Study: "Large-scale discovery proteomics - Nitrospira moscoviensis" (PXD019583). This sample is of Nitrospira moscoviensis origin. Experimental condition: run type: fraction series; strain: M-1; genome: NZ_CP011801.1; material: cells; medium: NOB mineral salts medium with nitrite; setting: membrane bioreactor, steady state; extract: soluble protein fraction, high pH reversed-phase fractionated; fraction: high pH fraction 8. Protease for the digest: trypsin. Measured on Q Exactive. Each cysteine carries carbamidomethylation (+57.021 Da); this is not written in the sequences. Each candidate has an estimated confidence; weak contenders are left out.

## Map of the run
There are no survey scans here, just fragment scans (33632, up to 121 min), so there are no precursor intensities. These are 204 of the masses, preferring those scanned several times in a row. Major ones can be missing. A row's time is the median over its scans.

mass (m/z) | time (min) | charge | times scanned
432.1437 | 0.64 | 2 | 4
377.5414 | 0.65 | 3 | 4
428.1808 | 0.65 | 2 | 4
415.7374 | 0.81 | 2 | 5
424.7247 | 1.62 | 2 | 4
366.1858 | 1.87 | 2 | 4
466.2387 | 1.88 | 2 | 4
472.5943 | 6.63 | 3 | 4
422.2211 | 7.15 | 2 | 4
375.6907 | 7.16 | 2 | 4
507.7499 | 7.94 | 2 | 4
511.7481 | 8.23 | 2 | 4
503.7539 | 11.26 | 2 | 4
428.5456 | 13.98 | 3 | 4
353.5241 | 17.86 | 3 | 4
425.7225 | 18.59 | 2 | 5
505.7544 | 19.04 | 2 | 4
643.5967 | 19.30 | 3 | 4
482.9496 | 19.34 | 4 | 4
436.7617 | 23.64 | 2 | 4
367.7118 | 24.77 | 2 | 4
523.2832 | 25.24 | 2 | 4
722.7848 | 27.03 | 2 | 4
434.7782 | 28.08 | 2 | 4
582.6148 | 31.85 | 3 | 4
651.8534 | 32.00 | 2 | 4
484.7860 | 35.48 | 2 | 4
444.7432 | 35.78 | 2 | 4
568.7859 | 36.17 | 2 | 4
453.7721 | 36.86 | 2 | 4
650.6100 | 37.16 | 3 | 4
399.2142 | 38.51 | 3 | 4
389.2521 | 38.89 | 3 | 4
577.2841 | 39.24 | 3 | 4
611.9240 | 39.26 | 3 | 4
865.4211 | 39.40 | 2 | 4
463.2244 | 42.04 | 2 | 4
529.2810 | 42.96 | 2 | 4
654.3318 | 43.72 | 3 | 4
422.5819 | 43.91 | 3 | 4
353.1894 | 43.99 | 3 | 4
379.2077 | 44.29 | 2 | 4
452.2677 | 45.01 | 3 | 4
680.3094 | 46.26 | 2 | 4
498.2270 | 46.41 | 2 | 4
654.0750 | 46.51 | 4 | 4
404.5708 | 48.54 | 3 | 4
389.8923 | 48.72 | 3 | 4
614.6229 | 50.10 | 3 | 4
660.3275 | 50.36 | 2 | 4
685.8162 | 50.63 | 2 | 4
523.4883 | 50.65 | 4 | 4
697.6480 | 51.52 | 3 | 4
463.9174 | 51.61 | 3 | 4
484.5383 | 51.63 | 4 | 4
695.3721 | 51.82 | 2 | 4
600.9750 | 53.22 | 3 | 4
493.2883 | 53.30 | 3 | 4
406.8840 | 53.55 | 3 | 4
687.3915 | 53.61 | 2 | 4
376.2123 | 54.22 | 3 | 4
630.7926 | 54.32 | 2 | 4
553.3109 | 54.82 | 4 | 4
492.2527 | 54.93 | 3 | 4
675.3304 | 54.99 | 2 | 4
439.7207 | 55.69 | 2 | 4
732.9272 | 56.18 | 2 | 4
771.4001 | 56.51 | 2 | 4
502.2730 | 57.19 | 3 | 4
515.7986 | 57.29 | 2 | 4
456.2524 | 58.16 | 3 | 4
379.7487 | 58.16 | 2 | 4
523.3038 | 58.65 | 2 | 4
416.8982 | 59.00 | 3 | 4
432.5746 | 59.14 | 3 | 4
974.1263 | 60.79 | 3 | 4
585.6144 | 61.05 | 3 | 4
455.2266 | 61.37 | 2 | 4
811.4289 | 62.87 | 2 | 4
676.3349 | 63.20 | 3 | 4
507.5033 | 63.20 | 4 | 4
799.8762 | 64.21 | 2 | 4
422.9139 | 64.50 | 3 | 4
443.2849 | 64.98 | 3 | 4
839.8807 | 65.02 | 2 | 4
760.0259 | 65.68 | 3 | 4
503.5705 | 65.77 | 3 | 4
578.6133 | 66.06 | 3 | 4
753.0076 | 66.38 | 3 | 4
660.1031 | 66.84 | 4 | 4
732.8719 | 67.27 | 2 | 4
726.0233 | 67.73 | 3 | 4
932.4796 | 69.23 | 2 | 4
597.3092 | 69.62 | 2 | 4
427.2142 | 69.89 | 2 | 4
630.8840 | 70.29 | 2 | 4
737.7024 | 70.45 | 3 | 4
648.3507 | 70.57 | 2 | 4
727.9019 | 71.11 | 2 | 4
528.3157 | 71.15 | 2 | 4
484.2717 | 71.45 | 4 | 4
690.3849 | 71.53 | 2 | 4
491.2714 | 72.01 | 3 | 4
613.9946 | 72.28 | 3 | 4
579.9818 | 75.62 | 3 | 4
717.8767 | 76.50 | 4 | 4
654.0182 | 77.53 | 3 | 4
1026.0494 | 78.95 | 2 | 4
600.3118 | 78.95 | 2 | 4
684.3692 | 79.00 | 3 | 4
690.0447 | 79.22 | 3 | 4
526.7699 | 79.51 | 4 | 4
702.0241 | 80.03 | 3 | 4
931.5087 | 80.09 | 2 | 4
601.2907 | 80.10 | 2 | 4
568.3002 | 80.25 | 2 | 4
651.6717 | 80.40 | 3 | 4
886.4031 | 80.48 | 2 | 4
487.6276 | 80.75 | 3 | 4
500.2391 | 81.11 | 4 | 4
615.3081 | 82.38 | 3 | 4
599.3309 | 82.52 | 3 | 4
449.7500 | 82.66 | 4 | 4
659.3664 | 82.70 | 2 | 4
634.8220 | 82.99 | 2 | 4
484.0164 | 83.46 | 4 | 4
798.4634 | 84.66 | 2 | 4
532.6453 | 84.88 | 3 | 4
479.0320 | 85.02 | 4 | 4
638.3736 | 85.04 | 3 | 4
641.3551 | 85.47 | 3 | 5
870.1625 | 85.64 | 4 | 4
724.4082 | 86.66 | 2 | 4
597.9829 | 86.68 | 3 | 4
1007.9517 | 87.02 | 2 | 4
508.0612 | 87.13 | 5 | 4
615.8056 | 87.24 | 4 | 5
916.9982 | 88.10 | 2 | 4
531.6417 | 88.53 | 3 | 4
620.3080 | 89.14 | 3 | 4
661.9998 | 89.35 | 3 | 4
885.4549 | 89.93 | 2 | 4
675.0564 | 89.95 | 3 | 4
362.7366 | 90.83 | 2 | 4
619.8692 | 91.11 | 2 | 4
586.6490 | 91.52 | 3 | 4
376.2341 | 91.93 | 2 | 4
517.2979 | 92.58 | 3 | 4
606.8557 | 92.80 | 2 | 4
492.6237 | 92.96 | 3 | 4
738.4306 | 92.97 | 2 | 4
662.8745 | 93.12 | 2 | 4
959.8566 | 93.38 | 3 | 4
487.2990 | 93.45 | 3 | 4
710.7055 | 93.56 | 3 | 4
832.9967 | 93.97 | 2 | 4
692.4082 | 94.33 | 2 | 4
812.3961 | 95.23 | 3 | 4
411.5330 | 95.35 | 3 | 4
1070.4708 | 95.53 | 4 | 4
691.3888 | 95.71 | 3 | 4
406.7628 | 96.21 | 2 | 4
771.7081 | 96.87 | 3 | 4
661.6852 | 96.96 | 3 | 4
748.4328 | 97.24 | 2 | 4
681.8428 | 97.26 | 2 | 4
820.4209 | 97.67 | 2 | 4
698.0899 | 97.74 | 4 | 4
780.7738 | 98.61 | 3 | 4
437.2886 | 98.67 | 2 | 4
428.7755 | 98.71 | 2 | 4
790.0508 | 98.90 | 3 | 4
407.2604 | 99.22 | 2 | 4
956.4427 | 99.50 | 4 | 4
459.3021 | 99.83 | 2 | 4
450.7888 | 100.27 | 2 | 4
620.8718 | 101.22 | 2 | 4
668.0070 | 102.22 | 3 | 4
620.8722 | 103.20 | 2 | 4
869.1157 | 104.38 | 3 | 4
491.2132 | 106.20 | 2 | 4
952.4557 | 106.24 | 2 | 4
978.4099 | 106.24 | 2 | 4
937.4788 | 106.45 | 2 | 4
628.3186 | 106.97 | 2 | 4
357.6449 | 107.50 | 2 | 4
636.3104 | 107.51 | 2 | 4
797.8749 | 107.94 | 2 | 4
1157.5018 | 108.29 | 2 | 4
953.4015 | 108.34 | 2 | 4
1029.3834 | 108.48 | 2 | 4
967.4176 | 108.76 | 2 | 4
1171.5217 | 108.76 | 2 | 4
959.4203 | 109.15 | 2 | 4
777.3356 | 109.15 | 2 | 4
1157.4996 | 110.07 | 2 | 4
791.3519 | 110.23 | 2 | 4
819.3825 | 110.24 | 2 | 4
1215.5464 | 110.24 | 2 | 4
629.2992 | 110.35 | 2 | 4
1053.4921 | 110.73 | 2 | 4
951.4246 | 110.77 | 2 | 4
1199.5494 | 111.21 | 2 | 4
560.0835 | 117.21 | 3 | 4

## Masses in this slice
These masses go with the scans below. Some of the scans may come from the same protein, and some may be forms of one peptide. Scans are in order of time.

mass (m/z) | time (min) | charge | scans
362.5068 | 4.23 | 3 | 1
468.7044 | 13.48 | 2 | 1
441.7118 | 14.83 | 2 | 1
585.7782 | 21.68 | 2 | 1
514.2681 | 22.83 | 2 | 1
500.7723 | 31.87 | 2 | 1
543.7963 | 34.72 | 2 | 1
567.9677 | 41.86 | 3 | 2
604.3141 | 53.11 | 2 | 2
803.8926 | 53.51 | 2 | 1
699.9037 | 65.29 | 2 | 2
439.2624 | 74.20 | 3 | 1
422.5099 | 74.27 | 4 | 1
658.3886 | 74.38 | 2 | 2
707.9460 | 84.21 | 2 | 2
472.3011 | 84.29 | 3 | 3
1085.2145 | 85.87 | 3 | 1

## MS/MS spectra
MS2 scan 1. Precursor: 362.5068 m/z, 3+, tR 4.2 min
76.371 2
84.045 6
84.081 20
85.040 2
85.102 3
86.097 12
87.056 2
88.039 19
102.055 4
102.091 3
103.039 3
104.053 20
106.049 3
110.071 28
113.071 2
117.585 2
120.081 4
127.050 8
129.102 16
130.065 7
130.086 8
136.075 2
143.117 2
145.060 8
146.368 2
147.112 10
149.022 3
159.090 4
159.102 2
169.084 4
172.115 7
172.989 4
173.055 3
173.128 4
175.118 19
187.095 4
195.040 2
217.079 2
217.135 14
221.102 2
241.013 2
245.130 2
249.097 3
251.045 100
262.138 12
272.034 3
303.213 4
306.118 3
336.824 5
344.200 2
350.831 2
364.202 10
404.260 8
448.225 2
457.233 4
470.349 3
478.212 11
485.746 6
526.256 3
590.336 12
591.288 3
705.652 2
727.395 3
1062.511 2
Assignment: DGGEHWTKR
Match confidence: near certain
Next best: none in contention
Source protein: Sortilin N-terminal domain-containing protein (NITMOv2_0612, A0A0K2G7W5)
Assignments: 84.05 = imm E-H2O, 84.08 = imm K-NH3, 88.04 = a1, 102.06 = imm E, 110.07 = imm H, 145.06 = a2, 159.09 = imm W, 173.06 = b2, 175.12 = y1, 303.21 = y2, 364.20 = y5^2, 404.26 = y3, 448.23 = y7-H2O^2, 457.23 = y7^2, 485.75 = y8^2, 590.34 = y4, 727.40 = y5

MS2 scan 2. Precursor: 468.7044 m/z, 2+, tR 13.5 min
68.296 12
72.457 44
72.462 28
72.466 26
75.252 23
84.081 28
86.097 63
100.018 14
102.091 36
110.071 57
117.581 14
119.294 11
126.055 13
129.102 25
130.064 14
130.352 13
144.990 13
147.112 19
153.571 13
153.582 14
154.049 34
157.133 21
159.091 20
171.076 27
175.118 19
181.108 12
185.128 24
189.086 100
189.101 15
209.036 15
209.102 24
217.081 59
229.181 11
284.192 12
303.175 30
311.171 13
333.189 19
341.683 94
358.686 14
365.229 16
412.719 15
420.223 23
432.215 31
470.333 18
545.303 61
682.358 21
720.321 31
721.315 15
Assignment: SEDGGASWK
Match confidence: near certain
Next best: none in contention
Source protein: Sortilin N-terminal domain-containing protein (NITMOv2_0612, A0A0K2G7W5)
Assignments: 84.08 = imm K-NH3, 129.10 = y1-H2O, 147.11 = y1, 159.09 = imm W, 189.09 = a2, 217.08 = b2, 333.19 = y2, 420.22 = y3, 720.32 = y7
Apparently also in the isolation window: LAAHLEAGR (2+), giving 175.12 = y1, 185.13 = b2, 303.18 = y3, 432.22 = y4, 545.30 = y5, 682.36 = y6

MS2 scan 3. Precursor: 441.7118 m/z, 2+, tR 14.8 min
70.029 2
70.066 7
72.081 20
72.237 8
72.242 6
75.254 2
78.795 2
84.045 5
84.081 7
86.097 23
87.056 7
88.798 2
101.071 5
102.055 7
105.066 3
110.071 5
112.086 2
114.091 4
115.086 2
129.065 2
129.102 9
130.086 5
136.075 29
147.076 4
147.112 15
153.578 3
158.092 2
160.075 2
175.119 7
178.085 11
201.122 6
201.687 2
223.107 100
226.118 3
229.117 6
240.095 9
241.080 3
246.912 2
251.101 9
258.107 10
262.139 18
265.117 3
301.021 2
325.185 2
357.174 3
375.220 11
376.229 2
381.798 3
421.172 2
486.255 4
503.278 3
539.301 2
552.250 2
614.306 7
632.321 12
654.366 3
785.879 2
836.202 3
Assignment: SYEQIDK
Match confidence: near certain
Next best: none in contention
Source protein: Nif-specific regulatory protein NifA (nifA, A0A0K2GIZ6)
Assignments: 84.05 = imm E-H2O, 84.08 = imm K-NH3, 86.10 = imm L/I, 101.07 = imm Q, 102.06 = imm E, 129.10 = y1-H2O, 130.09 = y1-NH3, 136.08 = imm Y, 147.11 = y1, 201.12 = internal-ID-CO, 223.11 = a2, 229.12 = internal-ID, 240.10 = internal-EQ-H2O, 251.10 = b2, 258.11 = internal-EQ, 262.14 = y2, 357.17 = internal-QID, 375.22 = y3, 421.17 = internal-YEQ, 486.26 = y4-NH3, 503.28 = y4, 614.31 = y5-H2O, 632.32 = y5

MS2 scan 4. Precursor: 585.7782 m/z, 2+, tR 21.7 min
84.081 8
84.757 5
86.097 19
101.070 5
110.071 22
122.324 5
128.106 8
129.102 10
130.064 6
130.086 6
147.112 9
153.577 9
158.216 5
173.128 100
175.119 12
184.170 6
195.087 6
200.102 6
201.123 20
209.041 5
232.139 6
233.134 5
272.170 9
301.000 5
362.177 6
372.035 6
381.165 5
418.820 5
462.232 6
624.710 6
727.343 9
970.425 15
Assignment: SIDQAGHWEK
Match confidence: very likely
Next best: none in contention
Source protein: Sortilin N-terminal domain-containing protein (NITMOv2_0612, A0A0K2G7W5)
Assignments: 84.08 = imm K-NH3, 86.10 = imm L/I, 101.07 = imm Q, 110.07 = imm H, 129.10 = y1-H2O, 130.09 = y1-NH3, 147.11 = y1, 173.13 = a2, 195.09 = internal-GH, 200.10 = internal-QA, 201.12 = b2, 381.17 = internal-GHW, 462.23 = y3, 727.34 = y6, 970.43 = y8

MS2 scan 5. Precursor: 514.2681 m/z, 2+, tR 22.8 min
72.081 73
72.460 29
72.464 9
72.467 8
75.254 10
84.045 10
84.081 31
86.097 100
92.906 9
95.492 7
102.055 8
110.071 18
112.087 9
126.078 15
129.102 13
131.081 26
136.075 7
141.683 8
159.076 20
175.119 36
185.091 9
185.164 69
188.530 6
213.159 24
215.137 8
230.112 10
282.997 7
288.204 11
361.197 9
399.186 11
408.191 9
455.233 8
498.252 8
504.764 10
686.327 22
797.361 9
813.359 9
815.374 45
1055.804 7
Assignment: VLESTHWR
Match confidence: near certain
Next best: none in contention
Source protein: Nif-specific regulatory protein NifA (nifA, A0A0K2GIZ6)
Assignments: 72.08 = imm V, 84.05 = imm E-H2O, 86.10 = imm L/I, 102.06 = imm E, 110.07 = imm H, 112.09 = imm R-NH3, 175.12 = y1, 185.16 = a2, 213.16 = b2, 361.20 = y2, 399.19 = y6-H2O^2, 408.19 = y6^2, 498.25 = y3, 686.33 = y5, 797.36 = y6-H2O, 815.37 = y6

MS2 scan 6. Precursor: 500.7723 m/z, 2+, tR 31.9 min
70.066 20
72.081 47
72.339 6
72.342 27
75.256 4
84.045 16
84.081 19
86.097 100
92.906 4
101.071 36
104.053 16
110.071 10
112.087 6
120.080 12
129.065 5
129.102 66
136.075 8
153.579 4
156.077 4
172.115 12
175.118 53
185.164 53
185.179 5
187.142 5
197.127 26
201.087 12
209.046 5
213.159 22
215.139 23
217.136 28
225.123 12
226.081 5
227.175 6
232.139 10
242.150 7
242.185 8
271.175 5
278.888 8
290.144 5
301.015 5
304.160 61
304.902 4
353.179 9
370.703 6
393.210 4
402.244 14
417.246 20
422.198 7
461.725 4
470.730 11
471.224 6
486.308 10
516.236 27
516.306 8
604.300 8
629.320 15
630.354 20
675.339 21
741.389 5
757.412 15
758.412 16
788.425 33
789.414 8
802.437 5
Assignment: ELQNVIER
Match confidence: near certain
Next best: none in contention
Source protein: Nif-specific regulatory protein NifA (nifA, A0A0K2GIZ6)
Assignments: 72.08 = imm V, 84.05 = imm E-H2O, 86.10 = imm L/I, 101.07 = imm Q, 112.09 = imm R-NH3, 175.12 = y1, 215.14 = a2, 225.12 = b2-H2O, 304.16 = y2, 353.18 = b3-H2O, 370.70 = y6-H2O^2, 417.25 = y3, 516.31 = y4, 630.35 = y5, 741.39 = y6-NH3, 758.41 = y6

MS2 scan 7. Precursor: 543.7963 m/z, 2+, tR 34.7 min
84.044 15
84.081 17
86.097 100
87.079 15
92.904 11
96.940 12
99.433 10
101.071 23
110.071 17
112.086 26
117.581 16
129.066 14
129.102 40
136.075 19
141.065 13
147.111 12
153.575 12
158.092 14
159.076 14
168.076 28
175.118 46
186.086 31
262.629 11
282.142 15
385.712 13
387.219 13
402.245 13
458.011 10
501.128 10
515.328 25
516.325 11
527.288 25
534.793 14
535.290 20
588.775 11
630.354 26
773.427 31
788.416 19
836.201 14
Assignment: QGIGTDIVQR
Match confidence: near certain
Next best: none in contention
Source protein: N-acetyltransferase, GCN5-related (NITMOv2_0305, A0A0K2G712)
Assignments: 84.04 = imm Q-NH3, 86.10 = imm L/I, 101.07 = a1, 112.09 = imm R-NH3, 141.07 = internal-GT-H2O, 158.09 = a2, 159.08 = internal-GT, 168.08 = b2-H2O, 175.12 = y1, 186.09 = b2, 282.14 = b3-NH3, 385.71 = y7-H2O^2, 402.25 = y3, 515.33 = y4, 534.79 = precursor-H2O^2, 630.35 = y5, 788.42 = y7

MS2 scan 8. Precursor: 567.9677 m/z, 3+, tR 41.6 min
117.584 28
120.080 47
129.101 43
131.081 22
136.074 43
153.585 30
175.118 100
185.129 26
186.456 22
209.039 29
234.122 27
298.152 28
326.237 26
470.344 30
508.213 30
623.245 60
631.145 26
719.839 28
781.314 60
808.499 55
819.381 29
Assignment: LKRPALELSADSMDR
Match confidence: very likely
Next best: none in contention
Source protein: Nif-specific regulatory protein NifA (nifA, A0A0K2GIZ6)
Assignments: 175.12 = y1, 508.21 = y4, 623.25 = y5, 781.31 = y7, 808.50 = b7

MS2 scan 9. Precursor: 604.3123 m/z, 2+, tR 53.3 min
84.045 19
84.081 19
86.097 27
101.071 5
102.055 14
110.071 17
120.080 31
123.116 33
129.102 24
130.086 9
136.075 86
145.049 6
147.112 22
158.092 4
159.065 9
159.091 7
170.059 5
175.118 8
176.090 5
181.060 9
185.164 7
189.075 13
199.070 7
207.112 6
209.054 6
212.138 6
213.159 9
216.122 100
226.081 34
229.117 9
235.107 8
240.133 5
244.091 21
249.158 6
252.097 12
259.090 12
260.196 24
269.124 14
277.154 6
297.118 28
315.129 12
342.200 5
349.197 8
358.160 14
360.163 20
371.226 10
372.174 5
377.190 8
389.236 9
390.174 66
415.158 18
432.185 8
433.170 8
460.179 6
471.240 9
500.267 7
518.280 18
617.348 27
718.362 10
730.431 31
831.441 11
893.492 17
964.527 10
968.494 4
Assignment: ENAYLVEELK
Match confidence: near certain
Next best: none in contention
Source protein: Nif-specific regulatory protein NifA (nifA, A0A0K2GIZ6)
Assignments: 84.05 = imm E-H2O, 84.08 = imm K-NH3, 86.10 = imm L/I, 102.06 = a1, 129.10 = y1-H2O, 130.09 = y1-NH3, 136.08 = imm Y, 147.11 = y1, 226.08 = b2-H2O, 244.09 = b2, 260.20 = y2, 297.12 = b3-H2O, 315.13 = b3, 342.20 = internal-LVE, 358.16 = internal-VEE, 371.23 = y3-H2O, 372.17 = internal-EEL, 389.24 = y3, 460.18 = b4-H2O, 471.24 = internal-LVEE, 500.27 = y4-H2O, 518.28 = y4, 617.35 = y5, 730.43 = y6, 893.49 = y7, 964.53 = y8

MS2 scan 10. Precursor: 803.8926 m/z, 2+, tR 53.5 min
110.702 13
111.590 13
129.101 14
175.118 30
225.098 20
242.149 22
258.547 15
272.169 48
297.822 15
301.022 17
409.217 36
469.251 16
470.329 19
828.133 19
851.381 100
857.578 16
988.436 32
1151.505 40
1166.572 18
Assignment: AGITLYHPETDSFR
Match confidence: very likely
Next best: none in contention
Source protein: Nif-specific regulatory protein NifA (nifA, A0A0K2GIZ6)
Assignments: 175.12 = y1, 242.15 = b3, 409.22 = y3, 851.38 = y7, 988.44 = y8, 1151.51 = y9

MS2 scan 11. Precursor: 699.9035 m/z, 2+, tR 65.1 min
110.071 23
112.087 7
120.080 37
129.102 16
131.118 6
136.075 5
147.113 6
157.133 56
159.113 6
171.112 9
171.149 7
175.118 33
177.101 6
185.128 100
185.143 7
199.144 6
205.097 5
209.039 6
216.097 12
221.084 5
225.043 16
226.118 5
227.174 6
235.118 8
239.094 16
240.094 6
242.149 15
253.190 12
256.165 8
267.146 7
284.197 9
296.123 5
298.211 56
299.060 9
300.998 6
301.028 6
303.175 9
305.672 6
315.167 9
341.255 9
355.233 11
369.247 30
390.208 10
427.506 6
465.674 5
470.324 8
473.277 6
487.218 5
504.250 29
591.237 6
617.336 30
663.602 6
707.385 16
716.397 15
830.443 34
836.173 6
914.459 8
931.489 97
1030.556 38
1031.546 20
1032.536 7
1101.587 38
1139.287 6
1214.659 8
Assignment: ALLAVTNVLNSQR
Match confidence: near certain
Next best: none in contention
Source protein: Nif-specific regulatory protein NifA (nifA, A0A0K2GIZ6)
Assignments: 112.09 = imm R-NH3, 157.13 = a2, 171.11 = internal-AV, 175.12 = y1, 185.13 = b2, 216.10 = internal-TN, 227.17 = internal-LL, 284.20 = internal-LAV, 298.21 = b3, 303.18 = y2, 341.26 = a4, 369.25 = b4, 390.21 = y3, 487.22 = y4-NH3, 504.25 = y4, 617.34 = y5, 716.40 = y6, 830.44 = y7, 914.46 = y8-NH3, 931.49 = y8, 1030.56 = y9, 1101.59 = y10

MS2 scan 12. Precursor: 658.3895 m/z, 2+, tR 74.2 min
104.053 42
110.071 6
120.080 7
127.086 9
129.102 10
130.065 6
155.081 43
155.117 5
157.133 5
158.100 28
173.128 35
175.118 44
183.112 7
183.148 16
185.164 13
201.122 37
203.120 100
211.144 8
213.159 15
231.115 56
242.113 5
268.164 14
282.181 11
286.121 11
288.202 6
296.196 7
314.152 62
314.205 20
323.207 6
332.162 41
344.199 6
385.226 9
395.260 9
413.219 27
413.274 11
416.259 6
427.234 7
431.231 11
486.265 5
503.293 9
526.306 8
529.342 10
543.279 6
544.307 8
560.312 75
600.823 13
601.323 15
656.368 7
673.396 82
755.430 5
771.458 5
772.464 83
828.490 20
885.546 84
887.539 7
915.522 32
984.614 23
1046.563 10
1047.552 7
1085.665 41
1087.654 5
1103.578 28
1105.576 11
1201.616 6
Assignment: MVTVLVLGNTLR
Match confidence: near certain
Next best: none in contention
Source protein: MoaD/ThiS family protein (NITMOv2_1868, A0A0K2GBG1)
Assignments: 104.05 = imm M, 173.13 = internal-VT-CO, 175.12 = y1, 183.11 = internal-VT-H2O, 185.16 = internal-VL-CO, 201.12 = internal-VT, 203.12 = a2, 213.16 = internal-VL, 231.12 = b2, 288.20 = y2, 296.20 = internal-TVL-H2O, 314.15 = b3-H2O, 314.21 = internal-TVL, 332.16 = b3, 413.22 = b4-H2O, 413.27 = internal-VTVL, 431.23 = b4, 486.27 = y4-NH3, 503.29 = y4, 526.31 = b5-H2O, 560.31 = y5, 656.37 = y6-NH3, 673.40 = y6, 772.46 = y7, 885.55 = y8, 984.61 = y9, 1085.67 = y10
Apparently also in the isolation window: LPGMSGIELLQR (2+), giving 211.14 = b2, 268.16 = b3, 416.26 = y3, 529.34 = y4, 828.49 = y7, 915.52 = y8, 1046.56 = y9, 1103.58 = y10

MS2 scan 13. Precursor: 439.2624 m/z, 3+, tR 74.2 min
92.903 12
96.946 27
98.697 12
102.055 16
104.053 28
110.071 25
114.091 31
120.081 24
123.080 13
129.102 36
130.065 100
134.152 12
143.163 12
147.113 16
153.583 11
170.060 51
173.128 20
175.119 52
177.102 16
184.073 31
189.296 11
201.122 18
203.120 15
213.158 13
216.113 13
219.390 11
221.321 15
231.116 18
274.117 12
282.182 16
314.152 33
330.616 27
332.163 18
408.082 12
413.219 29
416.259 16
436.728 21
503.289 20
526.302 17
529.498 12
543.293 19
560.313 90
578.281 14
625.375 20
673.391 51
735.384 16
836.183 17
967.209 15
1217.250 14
The same neutral mass as scan 12, at another charge and at about the same time. Shared peaks include scan 12's b2, b3, y1, y4, y5 and y6.
Assignment: MVTVLVLGNTLR
Match confidence: near certain
Next best: none in contention
Source protein: MoaD/ThiS family protein (NITMOv2_1868, A0A0K2GBG1)
Assignments: 104.05 = imm M, 175.12 = y1, 203.12 = a2, 231.12 = b2, 314.15 = b3-H2O, 332.16 = b3, 413.22 = b4-H2O, 503.29 = y4, 526.30 = b5-H2O, 543.29 = y5-NH3, 560.31 = y5, 625.38 = b6-H2O, 673.39 = y6

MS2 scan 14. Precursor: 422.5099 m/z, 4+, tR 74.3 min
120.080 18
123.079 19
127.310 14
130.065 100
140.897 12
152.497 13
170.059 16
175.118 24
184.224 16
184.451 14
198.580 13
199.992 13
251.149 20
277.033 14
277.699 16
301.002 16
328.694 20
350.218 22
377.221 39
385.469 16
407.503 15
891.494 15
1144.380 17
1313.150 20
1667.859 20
Assignment: LHVFPILLPPLRDR selected as M+1
Match confidence: very likely
Next best: none in contention
Source protein: Nif-specific regulatory protein NifA (nifA, A0A0K2GIZ6)
Assignments: 120.08 = imm F, 175.12 = y1, 251.15 = b2, 328.69 = y5^2, 350.22 = b3, 377.22 = y6^2

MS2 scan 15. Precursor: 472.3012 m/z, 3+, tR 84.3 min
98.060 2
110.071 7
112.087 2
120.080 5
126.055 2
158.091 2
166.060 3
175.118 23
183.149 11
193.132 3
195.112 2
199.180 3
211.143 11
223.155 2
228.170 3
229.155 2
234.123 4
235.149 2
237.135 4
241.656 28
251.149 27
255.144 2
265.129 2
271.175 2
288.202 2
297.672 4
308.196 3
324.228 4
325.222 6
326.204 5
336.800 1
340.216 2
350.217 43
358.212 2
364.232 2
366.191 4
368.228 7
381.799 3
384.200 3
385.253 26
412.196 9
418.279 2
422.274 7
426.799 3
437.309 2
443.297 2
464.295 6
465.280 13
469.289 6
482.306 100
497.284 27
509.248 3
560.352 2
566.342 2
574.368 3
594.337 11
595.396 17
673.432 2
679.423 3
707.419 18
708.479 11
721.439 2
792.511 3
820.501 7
Assignment: LHVFPILLPPLR
Match confidence: near certain
Next best: none in contention
Source protein: Nif-specific regulatory protein NifA (nifA, A0A0K2GIZ6)
Assignments: 110.07 = imm H, 112.09 = imm R-NH3, 120.08 = imm F, 158.09 = y1-NH3, 175.12 = y1, 183.15 = internal-PI-CO, 193.13 = y3^2, 195.11 = internal-PP, 211.14 = internal-PI, 223.16 = a2, 237.14 = internal-HV, 241.66 = y4^2, 251.15 = b2, 271.18 = y2-NH3, 288.20 = y2, 297.67 = b5^2, 308.20 = internal-LPP, 324.23 = internal-PIL, 350.22 = b3, 358.21 = internal-FPI, 368.23 = y3-NH3, 384.20 = internal-HVF, 385.25 = y3, 437.31 = internal-PILL, 464.30 = y4-H2O, 465.28 = y4-NH3, 469.29 = a4, 482.31 = y4, 497.28 = b4, 566.34 = a5, 594.34 = b5, 679.42 = a6, 707.42 = b6, 708.48 = y6, 792.51 = a7, 820.50 = b7

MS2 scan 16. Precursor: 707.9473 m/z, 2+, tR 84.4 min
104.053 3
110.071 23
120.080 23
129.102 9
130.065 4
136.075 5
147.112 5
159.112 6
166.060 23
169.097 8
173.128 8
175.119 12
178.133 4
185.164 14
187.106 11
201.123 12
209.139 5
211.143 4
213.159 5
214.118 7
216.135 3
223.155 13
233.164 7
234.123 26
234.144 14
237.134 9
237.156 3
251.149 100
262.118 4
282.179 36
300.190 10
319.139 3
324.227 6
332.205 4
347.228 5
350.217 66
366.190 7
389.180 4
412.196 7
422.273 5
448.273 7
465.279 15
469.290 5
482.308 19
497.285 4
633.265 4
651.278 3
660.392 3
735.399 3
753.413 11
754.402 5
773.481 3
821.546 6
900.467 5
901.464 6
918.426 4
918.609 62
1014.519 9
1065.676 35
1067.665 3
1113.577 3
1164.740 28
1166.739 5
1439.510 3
Same neutral mass as scan 15, at another charge and at about the same time. The peaks in common include scan 15's b2, b3, b4, y1 and y4.
Assignment: LHVFPILLPPLR
Match confidence: near certain
Next best: none in contention
Source protein: Nif-specific regulatory protein NifA (nifA, A0A0K2GIZ6)
Assignments: 110.07 = imm H, 120.08 = imm F, 175.12 = y1, 209.14 = internal-HV-CO, 211.14 = internal-PI, 223.16 = a2, 237.13 = internal-HV, 251.15 = b2, 324.23 = internal-PIL, 332.21 = b3-H2O, 350.22 = b3, 465.28 = y4-NH3, 469.29 = a4, 482.31 = y4, 497.29 = b4, 821.55 = y7, 918.61 = y8, 1065.68 = y9, 1164.74 = y10
Apparently also in the isolation window: VSLVNFGTFTISK (2+), giving 147.11 = y1, 187.11 = b2, 234.14 = y2, 300.19 = b3, 347.23 = y3, 448.27 = y4, 753.41 = y7, 1014.52 = y9

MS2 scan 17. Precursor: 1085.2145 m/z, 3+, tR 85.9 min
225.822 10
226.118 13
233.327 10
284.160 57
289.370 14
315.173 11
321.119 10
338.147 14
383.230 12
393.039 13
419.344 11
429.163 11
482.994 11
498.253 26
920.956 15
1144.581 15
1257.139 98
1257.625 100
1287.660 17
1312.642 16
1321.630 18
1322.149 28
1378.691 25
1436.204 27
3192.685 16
Assignment: SPVVDIEPQ[+0.9840]FLSTPASPAEPSSNLTDIERR
Match confidence: long shot
Next best: SPVVDIEPQFLSTPASPAEPSSN[+0.9840]LTDIERR, long shot; SPVVDIEPQFLSTPASPAEPSSNLTDIERR selected as M+1, long shot
The 1 Da shift has two readings: isotope or deamidation.
Source protein: Nif-specific regulatory protein NifA (nifA, A0A0K2GIZ6), if the peptide is right
Assignments, assuming the first: 284.16 = b3, 383.23 = b4, 498.25 = b5, 1144.58 = y21^2, 1257.63 = y23^2, 1287.66 = y11, 1322.15 = y24^2, 1378.69 = y25^2, 1436.20 = y26^2

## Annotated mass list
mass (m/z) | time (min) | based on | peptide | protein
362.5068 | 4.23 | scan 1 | DGGEHWTKR | Sortilin N-terminal domain-containing protein (A0A0K2G7W5)
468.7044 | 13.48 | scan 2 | SEDGGASWK | Sortilin N-terminal domain-containing protein (A0A0K2G7W5)
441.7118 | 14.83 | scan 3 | SYEQIDK | nifA
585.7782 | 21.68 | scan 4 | SIDQAGHWEK | Sortilin N-terminal domain-containing protein (A0A0K2G7W5)
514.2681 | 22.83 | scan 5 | VLESTHWR | nifA
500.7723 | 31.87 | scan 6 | ELQNVIER | nifA
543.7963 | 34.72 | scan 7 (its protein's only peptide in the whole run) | QGIGTDIVQR | N-acetyltransferase, GCN5-related (A0A0K2G712) (rests on one peptide)
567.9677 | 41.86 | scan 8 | LKRPALELSADSMDR | nifA
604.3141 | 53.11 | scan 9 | ENAYLVEELK | nifA
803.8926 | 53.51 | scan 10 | AGITLYHPETDSFR | nifA
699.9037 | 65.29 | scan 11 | ALLAVTNVLNSQR | nifA
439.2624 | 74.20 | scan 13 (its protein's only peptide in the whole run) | MVTVLVLGNTLR | MoaD/ThiS family protein (A0A0K2GBG1) (rests on one peptide)
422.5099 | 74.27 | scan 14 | LHVFPILLPPLRDR selected as M+1 | nifA
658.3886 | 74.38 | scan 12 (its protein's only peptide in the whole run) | MVTVLVLGNTLR | MoaD/ThiS family protein (A0A0K2GBG1) (rests on one peptide)
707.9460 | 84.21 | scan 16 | LHVFPILLPPLR | nifA
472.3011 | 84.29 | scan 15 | LHVFPILLPPLR | nifA
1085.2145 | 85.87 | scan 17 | SPVVDIEPQ[+0.9840]FLSTPASPAEPSSNLTDIERR (only a guess) | nifA, if the peptide is right

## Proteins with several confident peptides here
- Scans 1, 2 and 4: 3 peptides of Sortilin N-terminal domain-containing protein (NITMOv2_0612, A0A0K2G7W5). These scans cover residues 140-148, 182-191 and 277-285 of its 338 residues.
- Scans 3, 5, 6, 8, 9, 10, 11, 14, 15 and 16: 9 peptides of Nif-specific regulatory protein NifA (nifA, A0A0K2GIZ6). These scans cover residues 10-22, 44-57, 167-173, 181-190, 359-372, 391-405, 417-424 and 465-472 of its 508 residues. Scan 17 may belong here too.